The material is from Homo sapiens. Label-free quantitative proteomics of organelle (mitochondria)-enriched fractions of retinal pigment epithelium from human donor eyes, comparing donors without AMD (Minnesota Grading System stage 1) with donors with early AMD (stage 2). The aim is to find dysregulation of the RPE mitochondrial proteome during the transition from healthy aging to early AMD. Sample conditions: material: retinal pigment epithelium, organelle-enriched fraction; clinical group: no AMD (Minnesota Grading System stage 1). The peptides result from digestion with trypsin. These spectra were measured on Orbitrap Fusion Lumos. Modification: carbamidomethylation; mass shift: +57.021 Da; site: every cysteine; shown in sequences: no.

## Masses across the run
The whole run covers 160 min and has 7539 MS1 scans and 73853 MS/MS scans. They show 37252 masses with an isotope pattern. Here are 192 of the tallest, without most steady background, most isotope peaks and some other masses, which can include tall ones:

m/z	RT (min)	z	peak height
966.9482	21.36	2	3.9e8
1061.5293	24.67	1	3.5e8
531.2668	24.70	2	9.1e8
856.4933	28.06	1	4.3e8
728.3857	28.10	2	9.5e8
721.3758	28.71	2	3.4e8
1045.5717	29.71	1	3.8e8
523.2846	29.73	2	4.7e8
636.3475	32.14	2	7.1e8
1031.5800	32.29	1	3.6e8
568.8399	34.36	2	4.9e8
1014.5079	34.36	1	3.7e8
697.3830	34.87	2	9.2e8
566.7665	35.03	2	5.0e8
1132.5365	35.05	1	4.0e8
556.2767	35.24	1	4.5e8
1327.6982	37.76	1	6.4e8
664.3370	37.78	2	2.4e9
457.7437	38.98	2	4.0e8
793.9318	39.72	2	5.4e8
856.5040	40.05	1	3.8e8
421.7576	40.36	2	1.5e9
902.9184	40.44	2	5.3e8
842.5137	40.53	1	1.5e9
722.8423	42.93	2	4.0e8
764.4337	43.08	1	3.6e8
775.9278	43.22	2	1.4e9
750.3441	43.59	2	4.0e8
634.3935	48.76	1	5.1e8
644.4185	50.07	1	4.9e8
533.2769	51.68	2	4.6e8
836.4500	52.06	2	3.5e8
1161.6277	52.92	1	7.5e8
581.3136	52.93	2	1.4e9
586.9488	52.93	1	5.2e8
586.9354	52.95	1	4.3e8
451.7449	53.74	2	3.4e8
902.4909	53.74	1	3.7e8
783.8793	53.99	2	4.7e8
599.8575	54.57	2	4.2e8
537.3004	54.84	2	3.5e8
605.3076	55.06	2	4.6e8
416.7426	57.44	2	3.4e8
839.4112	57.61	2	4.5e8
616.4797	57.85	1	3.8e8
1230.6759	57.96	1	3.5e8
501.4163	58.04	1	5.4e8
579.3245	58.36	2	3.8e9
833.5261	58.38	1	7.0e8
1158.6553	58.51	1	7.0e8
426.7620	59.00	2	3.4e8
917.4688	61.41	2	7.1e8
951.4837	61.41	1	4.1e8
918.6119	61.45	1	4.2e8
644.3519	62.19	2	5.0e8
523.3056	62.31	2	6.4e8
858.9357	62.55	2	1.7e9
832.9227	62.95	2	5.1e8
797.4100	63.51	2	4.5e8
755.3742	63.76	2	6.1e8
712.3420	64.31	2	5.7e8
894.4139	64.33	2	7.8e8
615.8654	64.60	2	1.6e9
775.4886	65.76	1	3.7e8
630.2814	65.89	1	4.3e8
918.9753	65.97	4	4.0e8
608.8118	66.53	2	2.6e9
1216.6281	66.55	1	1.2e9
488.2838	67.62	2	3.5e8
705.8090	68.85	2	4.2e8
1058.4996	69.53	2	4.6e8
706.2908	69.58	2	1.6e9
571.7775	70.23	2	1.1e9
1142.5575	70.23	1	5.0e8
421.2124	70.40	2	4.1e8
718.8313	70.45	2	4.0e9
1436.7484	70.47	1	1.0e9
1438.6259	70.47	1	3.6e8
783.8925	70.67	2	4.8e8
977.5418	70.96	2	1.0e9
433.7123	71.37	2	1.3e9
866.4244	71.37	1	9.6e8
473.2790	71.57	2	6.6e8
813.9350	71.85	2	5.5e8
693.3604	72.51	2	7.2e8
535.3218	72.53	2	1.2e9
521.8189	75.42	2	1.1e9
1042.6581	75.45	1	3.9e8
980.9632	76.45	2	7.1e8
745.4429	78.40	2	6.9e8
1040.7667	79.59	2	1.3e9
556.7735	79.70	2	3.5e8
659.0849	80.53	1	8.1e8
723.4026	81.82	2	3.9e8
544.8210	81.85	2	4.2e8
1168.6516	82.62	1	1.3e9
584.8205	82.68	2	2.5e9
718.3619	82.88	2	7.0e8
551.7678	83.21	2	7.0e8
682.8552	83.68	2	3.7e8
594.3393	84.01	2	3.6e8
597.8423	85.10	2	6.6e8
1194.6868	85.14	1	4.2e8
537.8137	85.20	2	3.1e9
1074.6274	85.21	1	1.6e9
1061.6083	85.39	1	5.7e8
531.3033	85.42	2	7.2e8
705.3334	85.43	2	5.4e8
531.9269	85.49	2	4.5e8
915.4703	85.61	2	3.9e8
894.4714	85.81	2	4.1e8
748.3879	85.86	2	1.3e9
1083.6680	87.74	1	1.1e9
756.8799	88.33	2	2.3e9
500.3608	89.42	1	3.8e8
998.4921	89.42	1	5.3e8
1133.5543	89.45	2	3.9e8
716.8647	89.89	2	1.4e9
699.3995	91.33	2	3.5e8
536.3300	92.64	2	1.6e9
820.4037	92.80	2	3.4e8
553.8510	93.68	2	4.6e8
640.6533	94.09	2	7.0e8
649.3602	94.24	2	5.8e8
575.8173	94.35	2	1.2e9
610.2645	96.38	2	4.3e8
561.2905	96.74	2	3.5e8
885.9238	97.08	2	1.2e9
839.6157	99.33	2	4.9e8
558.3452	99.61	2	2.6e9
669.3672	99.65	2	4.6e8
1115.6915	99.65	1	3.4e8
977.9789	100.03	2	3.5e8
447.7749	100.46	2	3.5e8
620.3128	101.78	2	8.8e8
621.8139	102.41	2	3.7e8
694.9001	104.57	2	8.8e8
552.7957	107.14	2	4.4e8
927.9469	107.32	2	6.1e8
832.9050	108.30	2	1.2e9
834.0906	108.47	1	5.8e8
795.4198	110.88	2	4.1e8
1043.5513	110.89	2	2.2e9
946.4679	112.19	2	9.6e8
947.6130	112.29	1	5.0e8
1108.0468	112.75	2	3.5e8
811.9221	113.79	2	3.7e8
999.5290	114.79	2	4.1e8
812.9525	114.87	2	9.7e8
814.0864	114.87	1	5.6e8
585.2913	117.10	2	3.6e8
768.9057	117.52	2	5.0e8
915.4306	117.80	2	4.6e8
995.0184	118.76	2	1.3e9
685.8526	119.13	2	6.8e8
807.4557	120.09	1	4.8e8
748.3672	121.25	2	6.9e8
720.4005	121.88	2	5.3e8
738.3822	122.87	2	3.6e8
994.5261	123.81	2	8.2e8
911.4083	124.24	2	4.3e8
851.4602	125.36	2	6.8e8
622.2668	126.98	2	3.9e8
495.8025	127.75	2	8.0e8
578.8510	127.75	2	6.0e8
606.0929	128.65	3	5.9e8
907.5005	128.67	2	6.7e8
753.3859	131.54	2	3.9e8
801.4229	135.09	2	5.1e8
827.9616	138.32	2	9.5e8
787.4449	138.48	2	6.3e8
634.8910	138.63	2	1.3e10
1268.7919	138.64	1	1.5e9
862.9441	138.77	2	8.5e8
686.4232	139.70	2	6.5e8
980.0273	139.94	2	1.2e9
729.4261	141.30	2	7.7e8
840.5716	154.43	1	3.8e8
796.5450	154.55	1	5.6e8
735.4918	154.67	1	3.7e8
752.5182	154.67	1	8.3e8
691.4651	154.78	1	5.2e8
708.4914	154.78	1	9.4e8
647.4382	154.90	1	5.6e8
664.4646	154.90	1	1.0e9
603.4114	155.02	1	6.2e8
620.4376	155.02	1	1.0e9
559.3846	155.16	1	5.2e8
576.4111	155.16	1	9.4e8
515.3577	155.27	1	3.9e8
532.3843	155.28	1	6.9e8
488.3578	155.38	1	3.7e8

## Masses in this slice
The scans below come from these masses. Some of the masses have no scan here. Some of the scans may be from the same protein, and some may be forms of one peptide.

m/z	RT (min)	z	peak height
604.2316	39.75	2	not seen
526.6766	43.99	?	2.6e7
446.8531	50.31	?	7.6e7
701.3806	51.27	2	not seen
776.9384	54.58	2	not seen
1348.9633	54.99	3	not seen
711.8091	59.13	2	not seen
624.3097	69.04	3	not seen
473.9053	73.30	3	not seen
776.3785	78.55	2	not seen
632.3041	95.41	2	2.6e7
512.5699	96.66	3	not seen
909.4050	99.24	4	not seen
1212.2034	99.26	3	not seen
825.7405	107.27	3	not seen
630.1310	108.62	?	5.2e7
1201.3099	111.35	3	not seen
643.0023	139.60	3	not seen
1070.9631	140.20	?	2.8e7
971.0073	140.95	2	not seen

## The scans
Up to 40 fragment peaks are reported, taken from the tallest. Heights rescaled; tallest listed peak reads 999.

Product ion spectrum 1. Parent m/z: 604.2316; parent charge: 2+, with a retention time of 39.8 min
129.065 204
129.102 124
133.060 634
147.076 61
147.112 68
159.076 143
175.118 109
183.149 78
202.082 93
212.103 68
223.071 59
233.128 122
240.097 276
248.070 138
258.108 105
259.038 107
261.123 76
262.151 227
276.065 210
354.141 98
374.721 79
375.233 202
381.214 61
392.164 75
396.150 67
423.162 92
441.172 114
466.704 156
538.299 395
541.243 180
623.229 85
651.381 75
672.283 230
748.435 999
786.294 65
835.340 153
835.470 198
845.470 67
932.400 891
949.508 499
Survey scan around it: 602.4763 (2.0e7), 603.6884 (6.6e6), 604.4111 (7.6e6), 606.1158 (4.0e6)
Peak assignments:
- y1 +K, 147.112
- y3 +AY, 381.214
- y4 +C, 541.243
- y5 +M, 672.283
- y6 +Y, 835.340
- y7 +P, 932.400
- y7++, 466.704
- b2 +DC, 276.065
- y1-H2O, 129.102
- a2, 248.070
- internal-PYM, 392.164
- internal-PYMCA, 623.229
- internal-PYMCAY, 786.294
Candidate: DCPYMCAYK - 99%
From: Phosphatidylinositol transfer protein alpha isoform (PITPNA, Q00169)

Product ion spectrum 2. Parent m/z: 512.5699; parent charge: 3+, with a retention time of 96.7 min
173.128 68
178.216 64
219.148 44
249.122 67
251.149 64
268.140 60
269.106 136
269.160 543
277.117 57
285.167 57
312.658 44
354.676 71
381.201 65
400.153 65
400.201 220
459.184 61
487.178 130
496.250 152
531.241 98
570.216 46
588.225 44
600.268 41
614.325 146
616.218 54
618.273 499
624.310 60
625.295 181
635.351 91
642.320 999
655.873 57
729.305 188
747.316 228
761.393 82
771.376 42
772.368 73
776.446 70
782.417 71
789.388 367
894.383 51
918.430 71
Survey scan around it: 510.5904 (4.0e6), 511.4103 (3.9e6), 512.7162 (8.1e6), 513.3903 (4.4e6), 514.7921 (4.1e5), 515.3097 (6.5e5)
Peak assignments:
- y2 +HL, 269.160
- y3 +M, 400.201
- y4 +M, 531.241
- y5 +S, 618.273
- y6 +E, 747.316
- y7 +F, 894.383
- b2 +QR, 285.167
- b5 +IDE, 642.320
- b6 +F, 789.388
- b7 +E, 918.430
- y2-H2O, 251.149
- y5-H2O, 600.268
- y6-H2O, 729.305
- b2-NH3, 268.140
- b4-NH3, 496.250
- b5-H2O, 624.310
- b5-NH3, 625.295
- b5-H2O++, 312.658
- b6-H2O, 771.376
- b6-NH3, 772.368
- a5, 614.325
- a6, 761.393
- internal-EF-CO, 249.122
- internal-MH, 269.106
- internal-EF, 277.117
- internal-SMMH, 487.178
Candidate: QRIDEFESMMHL - 99%
From: Ermin (ERMN, Q8TAM6)

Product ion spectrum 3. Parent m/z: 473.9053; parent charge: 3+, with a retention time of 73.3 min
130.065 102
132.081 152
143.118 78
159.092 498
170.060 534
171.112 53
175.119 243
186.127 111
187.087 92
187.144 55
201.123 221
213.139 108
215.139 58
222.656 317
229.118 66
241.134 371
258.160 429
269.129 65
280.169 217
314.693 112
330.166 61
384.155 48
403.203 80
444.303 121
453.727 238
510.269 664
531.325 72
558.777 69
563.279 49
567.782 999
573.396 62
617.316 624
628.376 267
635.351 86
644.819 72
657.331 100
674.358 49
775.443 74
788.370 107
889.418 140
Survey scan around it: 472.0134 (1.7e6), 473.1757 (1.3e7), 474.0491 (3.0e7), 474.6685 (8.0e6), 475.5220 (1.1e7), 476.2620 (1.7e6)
Peak assignments:
- y1 +R, 175.119
- y3 +IR, 444.303
- y3++, 222.656
- y4++ +D, 280.169
- y5 +D, 674.358
- y6++ +M, 403.203
- y7++ +T, 453.727
- y8++ +L, 510.269
- y9++ +D, 567.782
- y10++ +V, 617.316
- y5-NH3, 657.331
- y6-NH3, 788.370
- y7-NH3, 889.418
- y9-H2O++, 558.777
- a2, 258.160
- internal-LT-CO, 187.144
- internal-DL-CO, 201.123
- internal-LT, 215.139
- internal-DL, 229.118
- internal-DLT, 330.166
- imm W, 159.092
Candidate: WVDLTMDDIRR - 99%
From: Phosphatidylinositol transfer protein alpha isoform (PITPNA, Q00169)

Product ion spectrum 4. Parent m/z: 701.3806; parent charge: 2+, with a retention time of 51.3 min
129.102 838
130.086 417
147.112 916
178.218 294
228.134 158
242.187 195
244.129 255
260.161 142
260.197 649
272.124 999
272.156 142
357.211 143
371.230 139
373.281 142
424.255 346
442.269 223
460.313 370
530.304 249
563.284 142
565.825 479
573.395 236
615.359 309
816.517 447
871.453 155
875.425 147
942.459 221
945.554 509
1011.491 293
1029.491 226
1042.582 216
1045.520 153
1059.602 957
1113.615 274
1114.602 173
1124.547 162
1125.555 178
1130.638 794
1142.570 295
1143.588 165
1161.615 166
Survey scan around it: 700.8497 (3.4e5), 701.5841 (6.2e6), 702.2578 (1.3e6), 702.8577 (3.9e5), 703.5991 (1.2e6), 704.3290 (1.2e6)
Peak assignments:
- y1 +K, 147.112
- y2 +L, 260.197
- y3 +L, 373.281
- y4 +S, 460.313
- y5 +L, 573.395
- y7 +DK, 816.517
- y8 +E, 945.554
- y9 +N, 1059.602
- y9++, 530.304
- y10 +A, 1130.638
- y10++, 565.825
- y11++ +V, 615.359
- b3 +GDV, 272.124
- b9, 942.459
- b10 +S, 1029.491
- b11 +L, 1142.570
- y1-H2O, 129.102
- y1-NH3, 130.086
- y2-H2O, 242.187
- y9-NH3, 1042.582
- y10-NH3, 1113.615
- b11-H2O, 1124.547
- a3, 244.129
- internal-DKL, 357.211
- b11-H2O M+1, 1125.555
Candidate: GDVANEDKLSLLK - 99%
From: Multiple PDZ domain protein (MPDZ, O75970)

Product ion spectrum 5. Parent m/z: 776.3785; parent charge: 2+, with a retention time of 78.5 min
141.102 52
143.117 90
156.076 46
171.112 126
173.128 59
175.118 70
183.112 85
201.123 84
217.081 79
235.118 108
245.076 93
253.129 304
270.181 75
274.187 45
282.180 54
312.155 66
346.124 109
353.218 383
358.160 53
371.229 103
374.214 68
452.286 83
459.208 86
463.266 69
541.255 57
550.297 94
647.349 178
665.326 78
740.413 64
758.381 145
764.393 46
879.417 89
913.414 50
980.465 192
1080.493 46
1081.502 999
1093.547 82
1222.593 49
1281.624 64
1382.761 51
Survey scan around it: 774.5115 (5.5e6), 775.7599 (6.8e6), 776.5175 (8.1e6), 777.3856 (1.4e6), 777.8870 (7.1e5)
Peak assignments:
- y1 +H, 156.076
- y2 +P, 253.129
- y4 +PL, 463.266
- y5 +S, 550.297
- y6 +D, 665.326
- y7 +V, 764.393
- y8 +D, 879.417
- y9 +T, 980.465
- y10 +L, 1093.547
- y11 +E, 1222.593
- b2 +IS, 201.123
- b4 +EE, 459.208
- y2-H2O, 235.118
- b2-H2O, 183.112
- b3-H2O, 312.155
- b12-H2O, 1281.624
- a2, 173.128
- internal-SEE, 346.124
Candidate: ISEELTDVDSPLPH - 99%
From: Ermin (ERMN, Q8TAM6)

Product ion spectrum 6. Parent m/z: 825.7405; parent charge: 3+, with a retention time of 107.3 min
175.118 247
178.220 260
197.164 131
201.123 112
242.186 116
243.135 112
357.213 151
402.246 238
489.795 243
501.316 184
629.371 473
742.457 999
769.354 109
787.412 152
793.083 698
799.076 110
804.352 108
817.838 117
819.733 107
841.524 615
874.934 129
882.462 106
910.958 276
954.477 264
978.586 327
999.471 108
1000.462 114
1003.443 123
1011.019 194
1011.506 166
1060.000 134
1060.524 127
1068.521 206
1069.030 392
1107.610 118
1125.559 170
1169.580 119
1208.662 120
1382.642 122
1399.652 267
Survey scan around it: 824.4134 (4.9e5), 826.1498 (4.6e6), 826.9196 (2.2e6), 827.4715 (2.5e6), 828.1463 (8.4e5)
Peak assignments:
- y1 +R, 175.118
- y3 +VQ, 402.246
- y4 +V, 501.316
- y5 +Q, 629.371
- y6 +L, 742.457
- y7 +V, 841.524
- y8 +H, 978.586
- y8++, 489.795
- y9 +E, 1107.610
- y10 +T, 1208.662
- y18++, 1060.000
- b2 +KL, 242.186
- b3 +D, 357.213
- b14++, 817.838
- y16-H3PO4++, 910.958
- y17-H3PO4++, 954.477
- y18-H3PO4++, 1011.019
- y19-H3PO4++, 1068.521
- b11-H3PO4, 1169.580
- b13-H3PO4, 1399.652
- b16-H3PO4++, 874.934
- p-H3PO4+++, 793.083
- p-H2O+++, 819.733
- internal-LS, 201.123
- y19-H3PO4++ M+1, 1069.030
Candidate: KLDLSGLT[Phospho]DDETEHVLQVVQR - 60% or KLDLS[Phospho]GLTDDETEHVLQVVQR - 10%
From: Rab effector MyRIP (MYRIP, Q8NFW9), if the peptide is right

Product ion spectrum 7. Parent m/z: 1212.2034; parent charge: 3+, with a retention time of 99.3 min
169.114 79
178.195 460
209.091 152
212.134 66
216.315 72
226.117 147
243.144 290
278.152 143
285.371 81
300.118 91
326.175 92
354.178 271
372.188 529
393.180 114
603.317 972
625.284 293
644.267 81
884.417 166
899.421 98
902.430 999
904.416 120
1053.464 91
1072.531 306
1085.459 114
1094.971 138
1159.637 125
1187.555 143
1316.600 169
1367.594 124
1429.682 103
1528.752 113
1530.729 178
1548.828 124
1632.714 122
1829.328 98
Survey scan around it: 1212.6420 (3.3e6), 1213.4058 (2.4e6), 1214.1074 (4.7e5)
Peak assignments:
- y2 +MK, 278.152
- y3 +D, 393.180
- y5 +PL, 603.317
- y8 +PSD, 902.430
- y10 +GI, 1072.531
- y11 +N[Deamidated], 1187.555
- y12 +E, 1316.600
- y13 +I, 1429.682
- y14 +T, 1530.729
- b2 +NK, 243.144
- b3 +E, 372.188
- b10, 1085.459
- y8-H2O, 884.417
- b2-NH3, 226.117
- b3-H2O, 354.178
- internal-PSD, 300.118
- internal-PSDPLD, 625.284
Candidate: NKEPSEVDDAEDKCENMITIEN[Deamidated]GIPSDPLDMK - 90%
From: Collectrin (CLTRN, Q9HBJ8)

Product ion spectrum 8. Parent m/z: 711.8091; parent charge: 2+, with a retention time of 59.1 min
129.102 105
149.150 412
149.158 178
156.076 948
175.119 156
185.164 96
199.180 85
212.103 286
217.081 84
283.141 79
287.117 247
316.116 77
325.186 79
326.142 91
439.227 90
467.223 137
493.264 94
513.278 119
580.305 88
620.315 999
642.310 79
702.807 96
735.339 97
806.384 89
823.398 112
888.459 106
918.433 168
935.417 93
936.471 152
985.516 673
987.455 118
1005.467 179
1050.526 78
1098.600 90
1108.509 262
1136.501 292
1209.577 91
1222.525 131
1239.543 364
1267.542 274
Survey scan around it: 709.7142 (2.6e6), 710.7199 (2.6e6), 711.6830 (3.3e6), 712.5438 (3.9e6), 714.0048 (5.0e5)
Against scan 2, the neutral mass is about 113.08 Da lighter. The peaks in common include that scan's b5 and b7. Moved by the same mass: scan 2's y2 to 156.076 (y1 here), y3 to 287.117 (y2 here).
Peak assignments:
- y1 +H, 156.076
- y2 +M, 287.117
- b4, 513.278
- b5 +E, 642.310
- b7 +FE, 918.433
- b8 +S, 1005.467
- b9 +M, 1136.501
- b10 +M, 1267.542
- b8-H2O, 987.455
- a9, 1108.509
- a10, 1239.543
- p-H2O++, 702.807
Candidate: QRIDEFESMMH - 99%
From: Ermin (ERMN, Q8TAM6)

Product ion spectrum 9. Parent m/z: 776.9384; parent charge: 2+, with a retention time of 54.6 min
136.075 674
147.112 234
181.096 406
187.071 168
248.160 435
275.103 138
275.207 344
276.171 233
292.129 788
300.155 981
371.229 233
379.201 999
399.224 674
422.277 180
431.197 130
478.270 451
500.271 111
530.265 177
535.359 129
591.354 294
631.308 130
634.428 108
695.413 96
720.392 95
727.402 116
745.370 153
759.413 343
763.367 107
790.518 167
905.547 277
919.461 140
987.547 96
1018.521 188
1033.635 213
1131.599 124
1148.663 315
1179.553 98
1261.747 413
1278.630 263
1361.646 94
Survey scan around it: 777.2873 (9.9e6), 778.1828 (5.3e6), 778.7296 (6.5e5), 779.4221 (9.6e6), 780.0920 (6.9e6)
Peak assignments:
- y1 +K, 147.112
- y2 +K, 275.207
- y3 +F, 422.277
- y4 +L, 535.359
- y5 +V, 634.428
- y7 +GV, 790.518
- y8 +D, 905.547
- y9 +K, 1033.635
- y10 +D, 1148.663
- y11 +L, 1261.747
- y12++ +Q, 695.413
- b2 +YQ, 292.129
- b6, 763.367
- b8 +GV, 919.461
- b9 +V, 1018.521
- b10 +L, 1131.599
- b2-NH3, 275.103
- b5-NH3, 631.308
- internal-FK, 276.171
- imm Y, 136.075
Candidate: YQLDKDGVVLFKK - 99%
From: Protein disulfide-isomerase (P4HB, P07237)

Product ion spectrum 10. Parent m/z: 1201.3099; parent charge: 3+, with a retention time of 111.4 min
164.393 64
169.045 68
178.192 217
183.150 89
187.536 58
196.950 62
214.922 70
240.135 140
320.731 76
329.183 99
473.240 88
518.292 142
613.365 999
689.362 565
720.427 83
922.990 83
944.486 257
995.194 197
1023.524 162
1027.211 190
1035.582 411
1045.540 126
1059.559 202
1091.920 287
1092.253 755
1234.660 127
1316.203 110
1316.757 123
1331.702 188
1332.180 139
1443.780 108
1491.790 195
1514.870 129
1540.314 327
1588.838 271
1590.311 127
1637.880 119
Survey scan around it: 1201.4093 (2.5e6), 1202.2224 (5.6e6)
Peak assignments:
- y5, 613.365
- y9, 1035.582
- y9++, 518.292
- y12 +PAI, 1316.757
- y14 +PT, 1514.870
- y29++, 1491.790
- y30++ +P, 1540.314
- y31++ +P, 1588.838
- b4, 329.183
- b3-H2O, 240.135
Candidate: LSGAPPPPPSAPARPCPAPAPTPTPAIPPIDPEVLR - 60%
From: BLOC-1-related complex subunit 6 (BORCS6, Q96GS4), if the peptide is right

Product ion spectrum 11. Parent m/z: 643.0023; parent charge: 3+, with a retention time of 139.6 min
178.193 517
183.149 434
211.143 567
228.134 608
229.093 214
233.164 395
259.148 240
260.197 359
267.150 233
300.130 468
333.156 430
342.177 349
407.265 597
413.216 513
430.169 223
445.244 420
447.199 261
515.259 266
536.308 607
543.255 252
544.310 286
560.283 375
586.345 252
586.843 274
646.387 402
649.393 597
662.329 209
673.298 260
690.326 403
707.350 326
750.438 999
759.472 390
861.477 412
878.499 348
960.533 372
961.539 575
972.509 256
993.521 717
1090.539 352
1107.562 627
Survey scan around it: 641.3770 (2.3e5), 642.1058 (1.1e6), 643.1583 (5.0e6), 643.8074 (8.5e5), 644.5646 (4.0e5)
Peak assignments:
- y2 +LK, 260.197
- y3 +F, 407.265
- y4 +E, 536.308
- y5 +L, 649.393
- y6 +T, 750.438
- y7 +Q, 878.499
- y8 +D, 993.521
- y9 +N, 1107.562
- b2 +IN, 228.134
- b3 +N, 342.177
- b4 +A, 413.216
- b5 +F, 560.283
- b6 +F, 707.350
- y7-NH3, 861.477
- y9-NH3, 1090.539
- b5-NH3, 543.255
- b6-NH3, 690.326
- internal-NN, 229.093
- internal-NNA, 300.130
- internal-NAF, 333.156
- internal-NNAF, 447.199
Candidate: INNAFFLNDQTLEFLK - 99%
From: Collectrin (CLTRN, Q9HBJ8)

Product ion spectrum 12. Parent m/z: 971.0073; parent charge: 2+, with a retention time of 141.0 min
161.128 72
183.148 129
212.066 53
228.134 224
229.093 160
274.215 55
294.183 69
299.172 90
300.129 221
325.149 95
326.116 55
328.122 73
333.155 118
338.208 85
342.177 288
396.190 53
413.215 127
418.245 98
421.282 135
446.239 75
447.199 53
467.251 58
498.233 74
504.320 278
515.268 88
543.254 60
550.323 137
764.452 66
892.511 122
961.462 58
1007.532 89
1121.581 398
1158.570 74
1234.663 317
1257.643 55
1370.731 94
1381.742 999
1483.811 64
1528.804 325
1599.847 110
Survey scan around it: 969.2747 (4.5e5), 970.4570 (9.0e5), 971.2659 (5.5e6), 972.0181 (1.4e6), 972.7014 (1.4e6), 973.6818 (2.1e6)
Peak assignments: none
Candidate: not identified

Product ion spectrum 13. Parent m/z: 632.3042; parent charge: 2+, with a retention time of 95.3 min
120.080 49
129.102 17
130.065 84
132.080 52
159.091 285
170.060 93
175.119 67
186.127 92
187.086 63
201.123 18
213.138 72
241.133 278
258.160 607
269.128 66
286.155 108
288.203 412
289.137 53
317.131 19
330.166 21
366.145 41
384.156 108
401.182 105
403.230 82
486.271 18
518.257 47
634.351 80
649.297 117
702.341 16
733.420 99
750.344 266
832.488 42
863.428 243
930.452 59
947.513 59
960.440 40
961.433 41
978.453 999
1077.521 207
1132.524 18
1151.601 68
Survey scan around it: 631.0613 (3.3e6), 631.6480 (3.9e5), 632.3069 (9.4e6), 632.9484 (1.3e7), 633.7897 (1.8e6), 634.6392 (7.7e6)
Compared with scan 3, the neutral mass is about 156.10 Da lighter. Shared peaks include that scan's y1. Shifted by that mass: that scan's y3 to 288.203 (y2 here), y5 to 518.257 (y4 here).
Peak assignments:
- y1 +R, 175.119
- y2 +I, 288.203
- y3 +D, 403.230
- y4 +D, 518.257
- y5 +M, 649.297
- y6 +T, 750.344
- y7 +L, 863.428
- y8 +D, 978.453
- y9 +V, 1077.521
- b2 +WV, 286.155
- b3 +D, 401.182
- y8-H2O, 960.440
- y8-NH3, 961.433
- a2, 258.160
- internal-DLT, 330.166
- imm W, 159.091
Candidate: WVDLTMDDIR - 99%
From: Phosphatidylinositol transfer protein alpha isoform (PITPNA, Q00169)
Looks chimeric with: IGFDVVTLSGTR [z=2] - y6 634.351, y7 733.420, y8 832.488, y9 947.513, y11 1151.601

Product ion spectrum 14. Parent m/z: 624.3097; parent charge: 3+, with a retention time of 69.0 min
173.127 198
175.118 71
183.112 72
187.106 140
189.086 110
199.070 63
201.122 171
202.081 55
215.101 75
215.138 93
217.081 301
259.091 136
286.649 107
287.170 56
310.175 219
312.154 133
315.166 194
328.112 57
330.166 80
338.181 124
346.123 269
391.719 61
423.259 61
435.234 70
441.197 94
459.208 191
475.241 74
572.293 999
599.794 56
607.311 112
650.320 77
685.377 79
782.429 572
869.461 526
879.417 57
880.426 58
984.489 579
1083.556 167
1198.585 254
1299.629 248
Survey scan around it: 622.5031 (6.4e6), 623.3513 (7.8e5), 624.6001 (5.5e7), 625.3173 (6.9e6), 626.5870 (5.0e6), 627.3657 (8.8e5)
Against scan 5, the neutral mass is about 319.16 Da heavier. The peaks in common include that scan's b2 and b4. Moved by the same mass: scan 5's y1 to 475.241 (y3 here), y4 to 782.429 (y6 here), y5 to 869.461 (y7 here), y6 to 984.489 (y8 here), y7 to 1083.556 (y9 here).
Peak assignments:
- y1 +R, 175.118
- y2 +Y, 338.181
- y3 +H, 475.241
- y4++ +P, 286.649
- y5 +L, 685.377
- y6 +P, 782.429
- y6++, 391.719
- y7 +S, 869.461
- y7++, 435.234
- y8 +D, 984.489
- y9 +V, 1083.556
- y10 +D, 1198.585
- y10++, 599.794
- y11++ +T, 650.320
- y15++, 879.417
- b2 +IS, 201.122
- b3 +E, 330.166
- b4 +E, 459.208
- b5 +L, 572.293
- b12, 1299.629
- b2-H2O, 183.112
- b3-H2O, 312.154
- b4-H2O, 441.197
- a2, 173.127
- internal-DV-CO, 187.106
- internal-SE-CO, 189.086
- internal-SE-H2O, 199.070
- internal-DV, 215.101
- internal-LT, 215.138
- internal-SE, 217.081
- internal-EE, 259.091
- internal-SEE-H2O, 328.112
- internal-SEE, 346.123
Candidate: ISEELTDVDSPLPHYR - 99%
From: Ermin (ERMN, Q8TAM6)

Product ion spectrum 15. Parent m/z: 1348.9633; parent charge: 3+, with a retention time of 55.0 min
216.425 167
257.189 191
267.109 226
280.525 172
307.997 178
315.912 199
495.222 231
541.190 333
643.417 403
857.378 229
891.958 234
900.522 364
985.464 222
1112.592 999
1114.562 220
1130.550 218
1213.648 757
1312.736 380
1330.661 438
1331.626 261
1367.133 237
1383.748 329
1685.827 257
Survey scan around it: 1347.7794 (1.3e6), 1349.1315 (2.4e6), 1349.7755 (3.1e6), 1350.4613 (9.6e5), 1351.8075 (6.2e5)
Peak assignments:
- y6, 643.417
- y8 +EQ, 900.522
- y10 +PD, 1112.592
- y11 +T, 1213.648
- y12 +V, 1312.736
- y13 +A, 1383.748
- y22++, 1114.562
- b2 +HE, 267.109
- b4 +EV, 495.222
- b7 +SQF, 857.378
- b8 +K, 985.464
Candidate: HEEVSQFKEEGDASEDSPLSSASSQAVTPDEQPTLGKK - 90%
From: Ermin (ERMN, Q8TAM6)

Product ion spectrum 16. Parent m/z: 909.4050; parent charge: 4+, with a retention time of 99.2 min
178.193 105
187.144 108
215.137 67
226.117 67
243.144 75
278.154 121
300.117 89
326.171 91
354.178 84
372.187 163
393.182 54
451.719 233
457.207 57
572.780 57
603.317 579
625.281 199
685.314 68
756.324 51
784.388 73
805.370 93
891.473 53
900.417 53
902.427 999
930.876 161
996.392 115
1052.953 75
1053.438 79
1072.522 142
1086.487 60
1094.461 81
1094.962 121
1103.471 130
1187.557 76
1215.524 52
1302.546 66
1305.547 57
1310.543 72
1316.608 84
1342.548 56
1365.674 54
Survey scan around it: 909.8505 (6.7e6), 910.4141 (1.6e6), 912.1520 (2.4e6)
Same neutral mass as scan 7, at another charge and at about the same time. The peaks in common include scan 7's b3, y2, y3, y5, y8, y10, y11 and y12.
Peak assignments:
- y2 +MK, 278.154
- y3 +D, 393.182
- y5 +PL, 603.317
- y7 +SD, 805.370
- y8 +P, 902.427
- y8++, 451.719
- y10 +GI, 1072.522
- y11 +N[Deamidated], 1187.557
- y12 +E, 1316.608
- b2 +NK, 243.144
- b3 +E, 372.187
- b6 +PSE, 685.314
- b7 +V, 784.388
- b16++, 930.876
- b17++ +M, 996.392
- b18++ +I, 1052.953
- b19++ +T, 1103.471
- b23++, 1310.543
- b2-NH3, 226.117
- b3-H2O, 354.178
- b19-H2O++, 1094.461
- b19-NH3++, 1094.962
- b21-H2O++, 1215.524
- internal-IT-CO, 187.144
- internal-IT, 215.137
- internal-PSD, 300.117
- internal-DPL, 326.171
- internal-PLDM, 457.207
- internal-PSDPLD, 625.281
Candidate: NKEPSEVDDAEDKCENMITIEN[Deamidated]GIPSDPLDMK - 98%
From: Collectrin (CLTRN, Q9HBJ8)

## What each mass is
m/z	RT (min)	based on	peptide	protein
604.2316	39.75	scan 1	DCPYMCAYK	PITPNA
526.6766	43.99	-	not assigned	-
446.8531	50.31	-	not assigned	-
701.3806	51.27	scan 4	GDVANEDKLSLLK	MPDZ
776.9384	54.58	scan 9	YQLDKDGVVLFKK	P4HB
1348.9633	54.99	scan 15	HEEVSQFKEEGDASEDSPLSSASSQAVTPDEQPTLGKK	ERMN
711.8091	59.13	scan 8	QRIDEFESMMH	ERMN
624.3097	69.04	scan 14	ISEELTDVDSPLPHYR	ERMN
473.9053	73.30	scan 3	WVDLTMDDIRR	PITPNA
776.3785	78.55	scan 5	ISEELTDVDSPLPH	ERMN
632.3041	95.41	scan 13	WVDLTMDDIR	PITPNA
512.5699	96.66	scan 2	QRIDEFESMMHL	ERMN
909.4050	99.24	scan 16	NKEPSEVDDAEDKCENMITIEN[Deamidated]GIPSDPLDMK	CLTRN
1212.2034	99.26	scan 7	NKEPSEVDDAEDKCENMITIEN[Deamidated]GIPSDPLDMK	CLTRN
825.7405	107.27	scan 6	KLDLSGLT[Phospho]DDETEHVLQVVQR (uncertain)	MYRIP, if the peptide is right
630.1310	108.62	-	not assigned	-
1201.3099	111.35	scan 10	LSGAPPPPPSAPARPCPAPAPTPTPAIPPIDPEVLR (uncertain)	BORCS6, if the peptide is right
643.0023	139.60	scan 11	INNAFFLNDQTLEFLK	CLTRN
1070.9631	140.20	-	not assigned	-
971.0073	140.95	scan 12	not assigned	-

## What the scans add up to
- Scans 1, 3 and 13: 3 peptides of Phosphatidylinositol transfer protein alpha isoform (PITPNA, Q00169). These scans cover residues 186-194 and 235-245 of its 270 residues.
- Scans 2, 5, 8, 14 and 15: 5 peptides of Ermin (ERMN, Q8TAM6). These scans cover residues 29-44, 210-247 and 273-284 of its 284 residues.
- Scans 7, 11 and 16: 2 peptides of Collectrin (CLTRN, Q9HBJ8). These scans cover residues 112-127 and 173-204 of its 222 residues.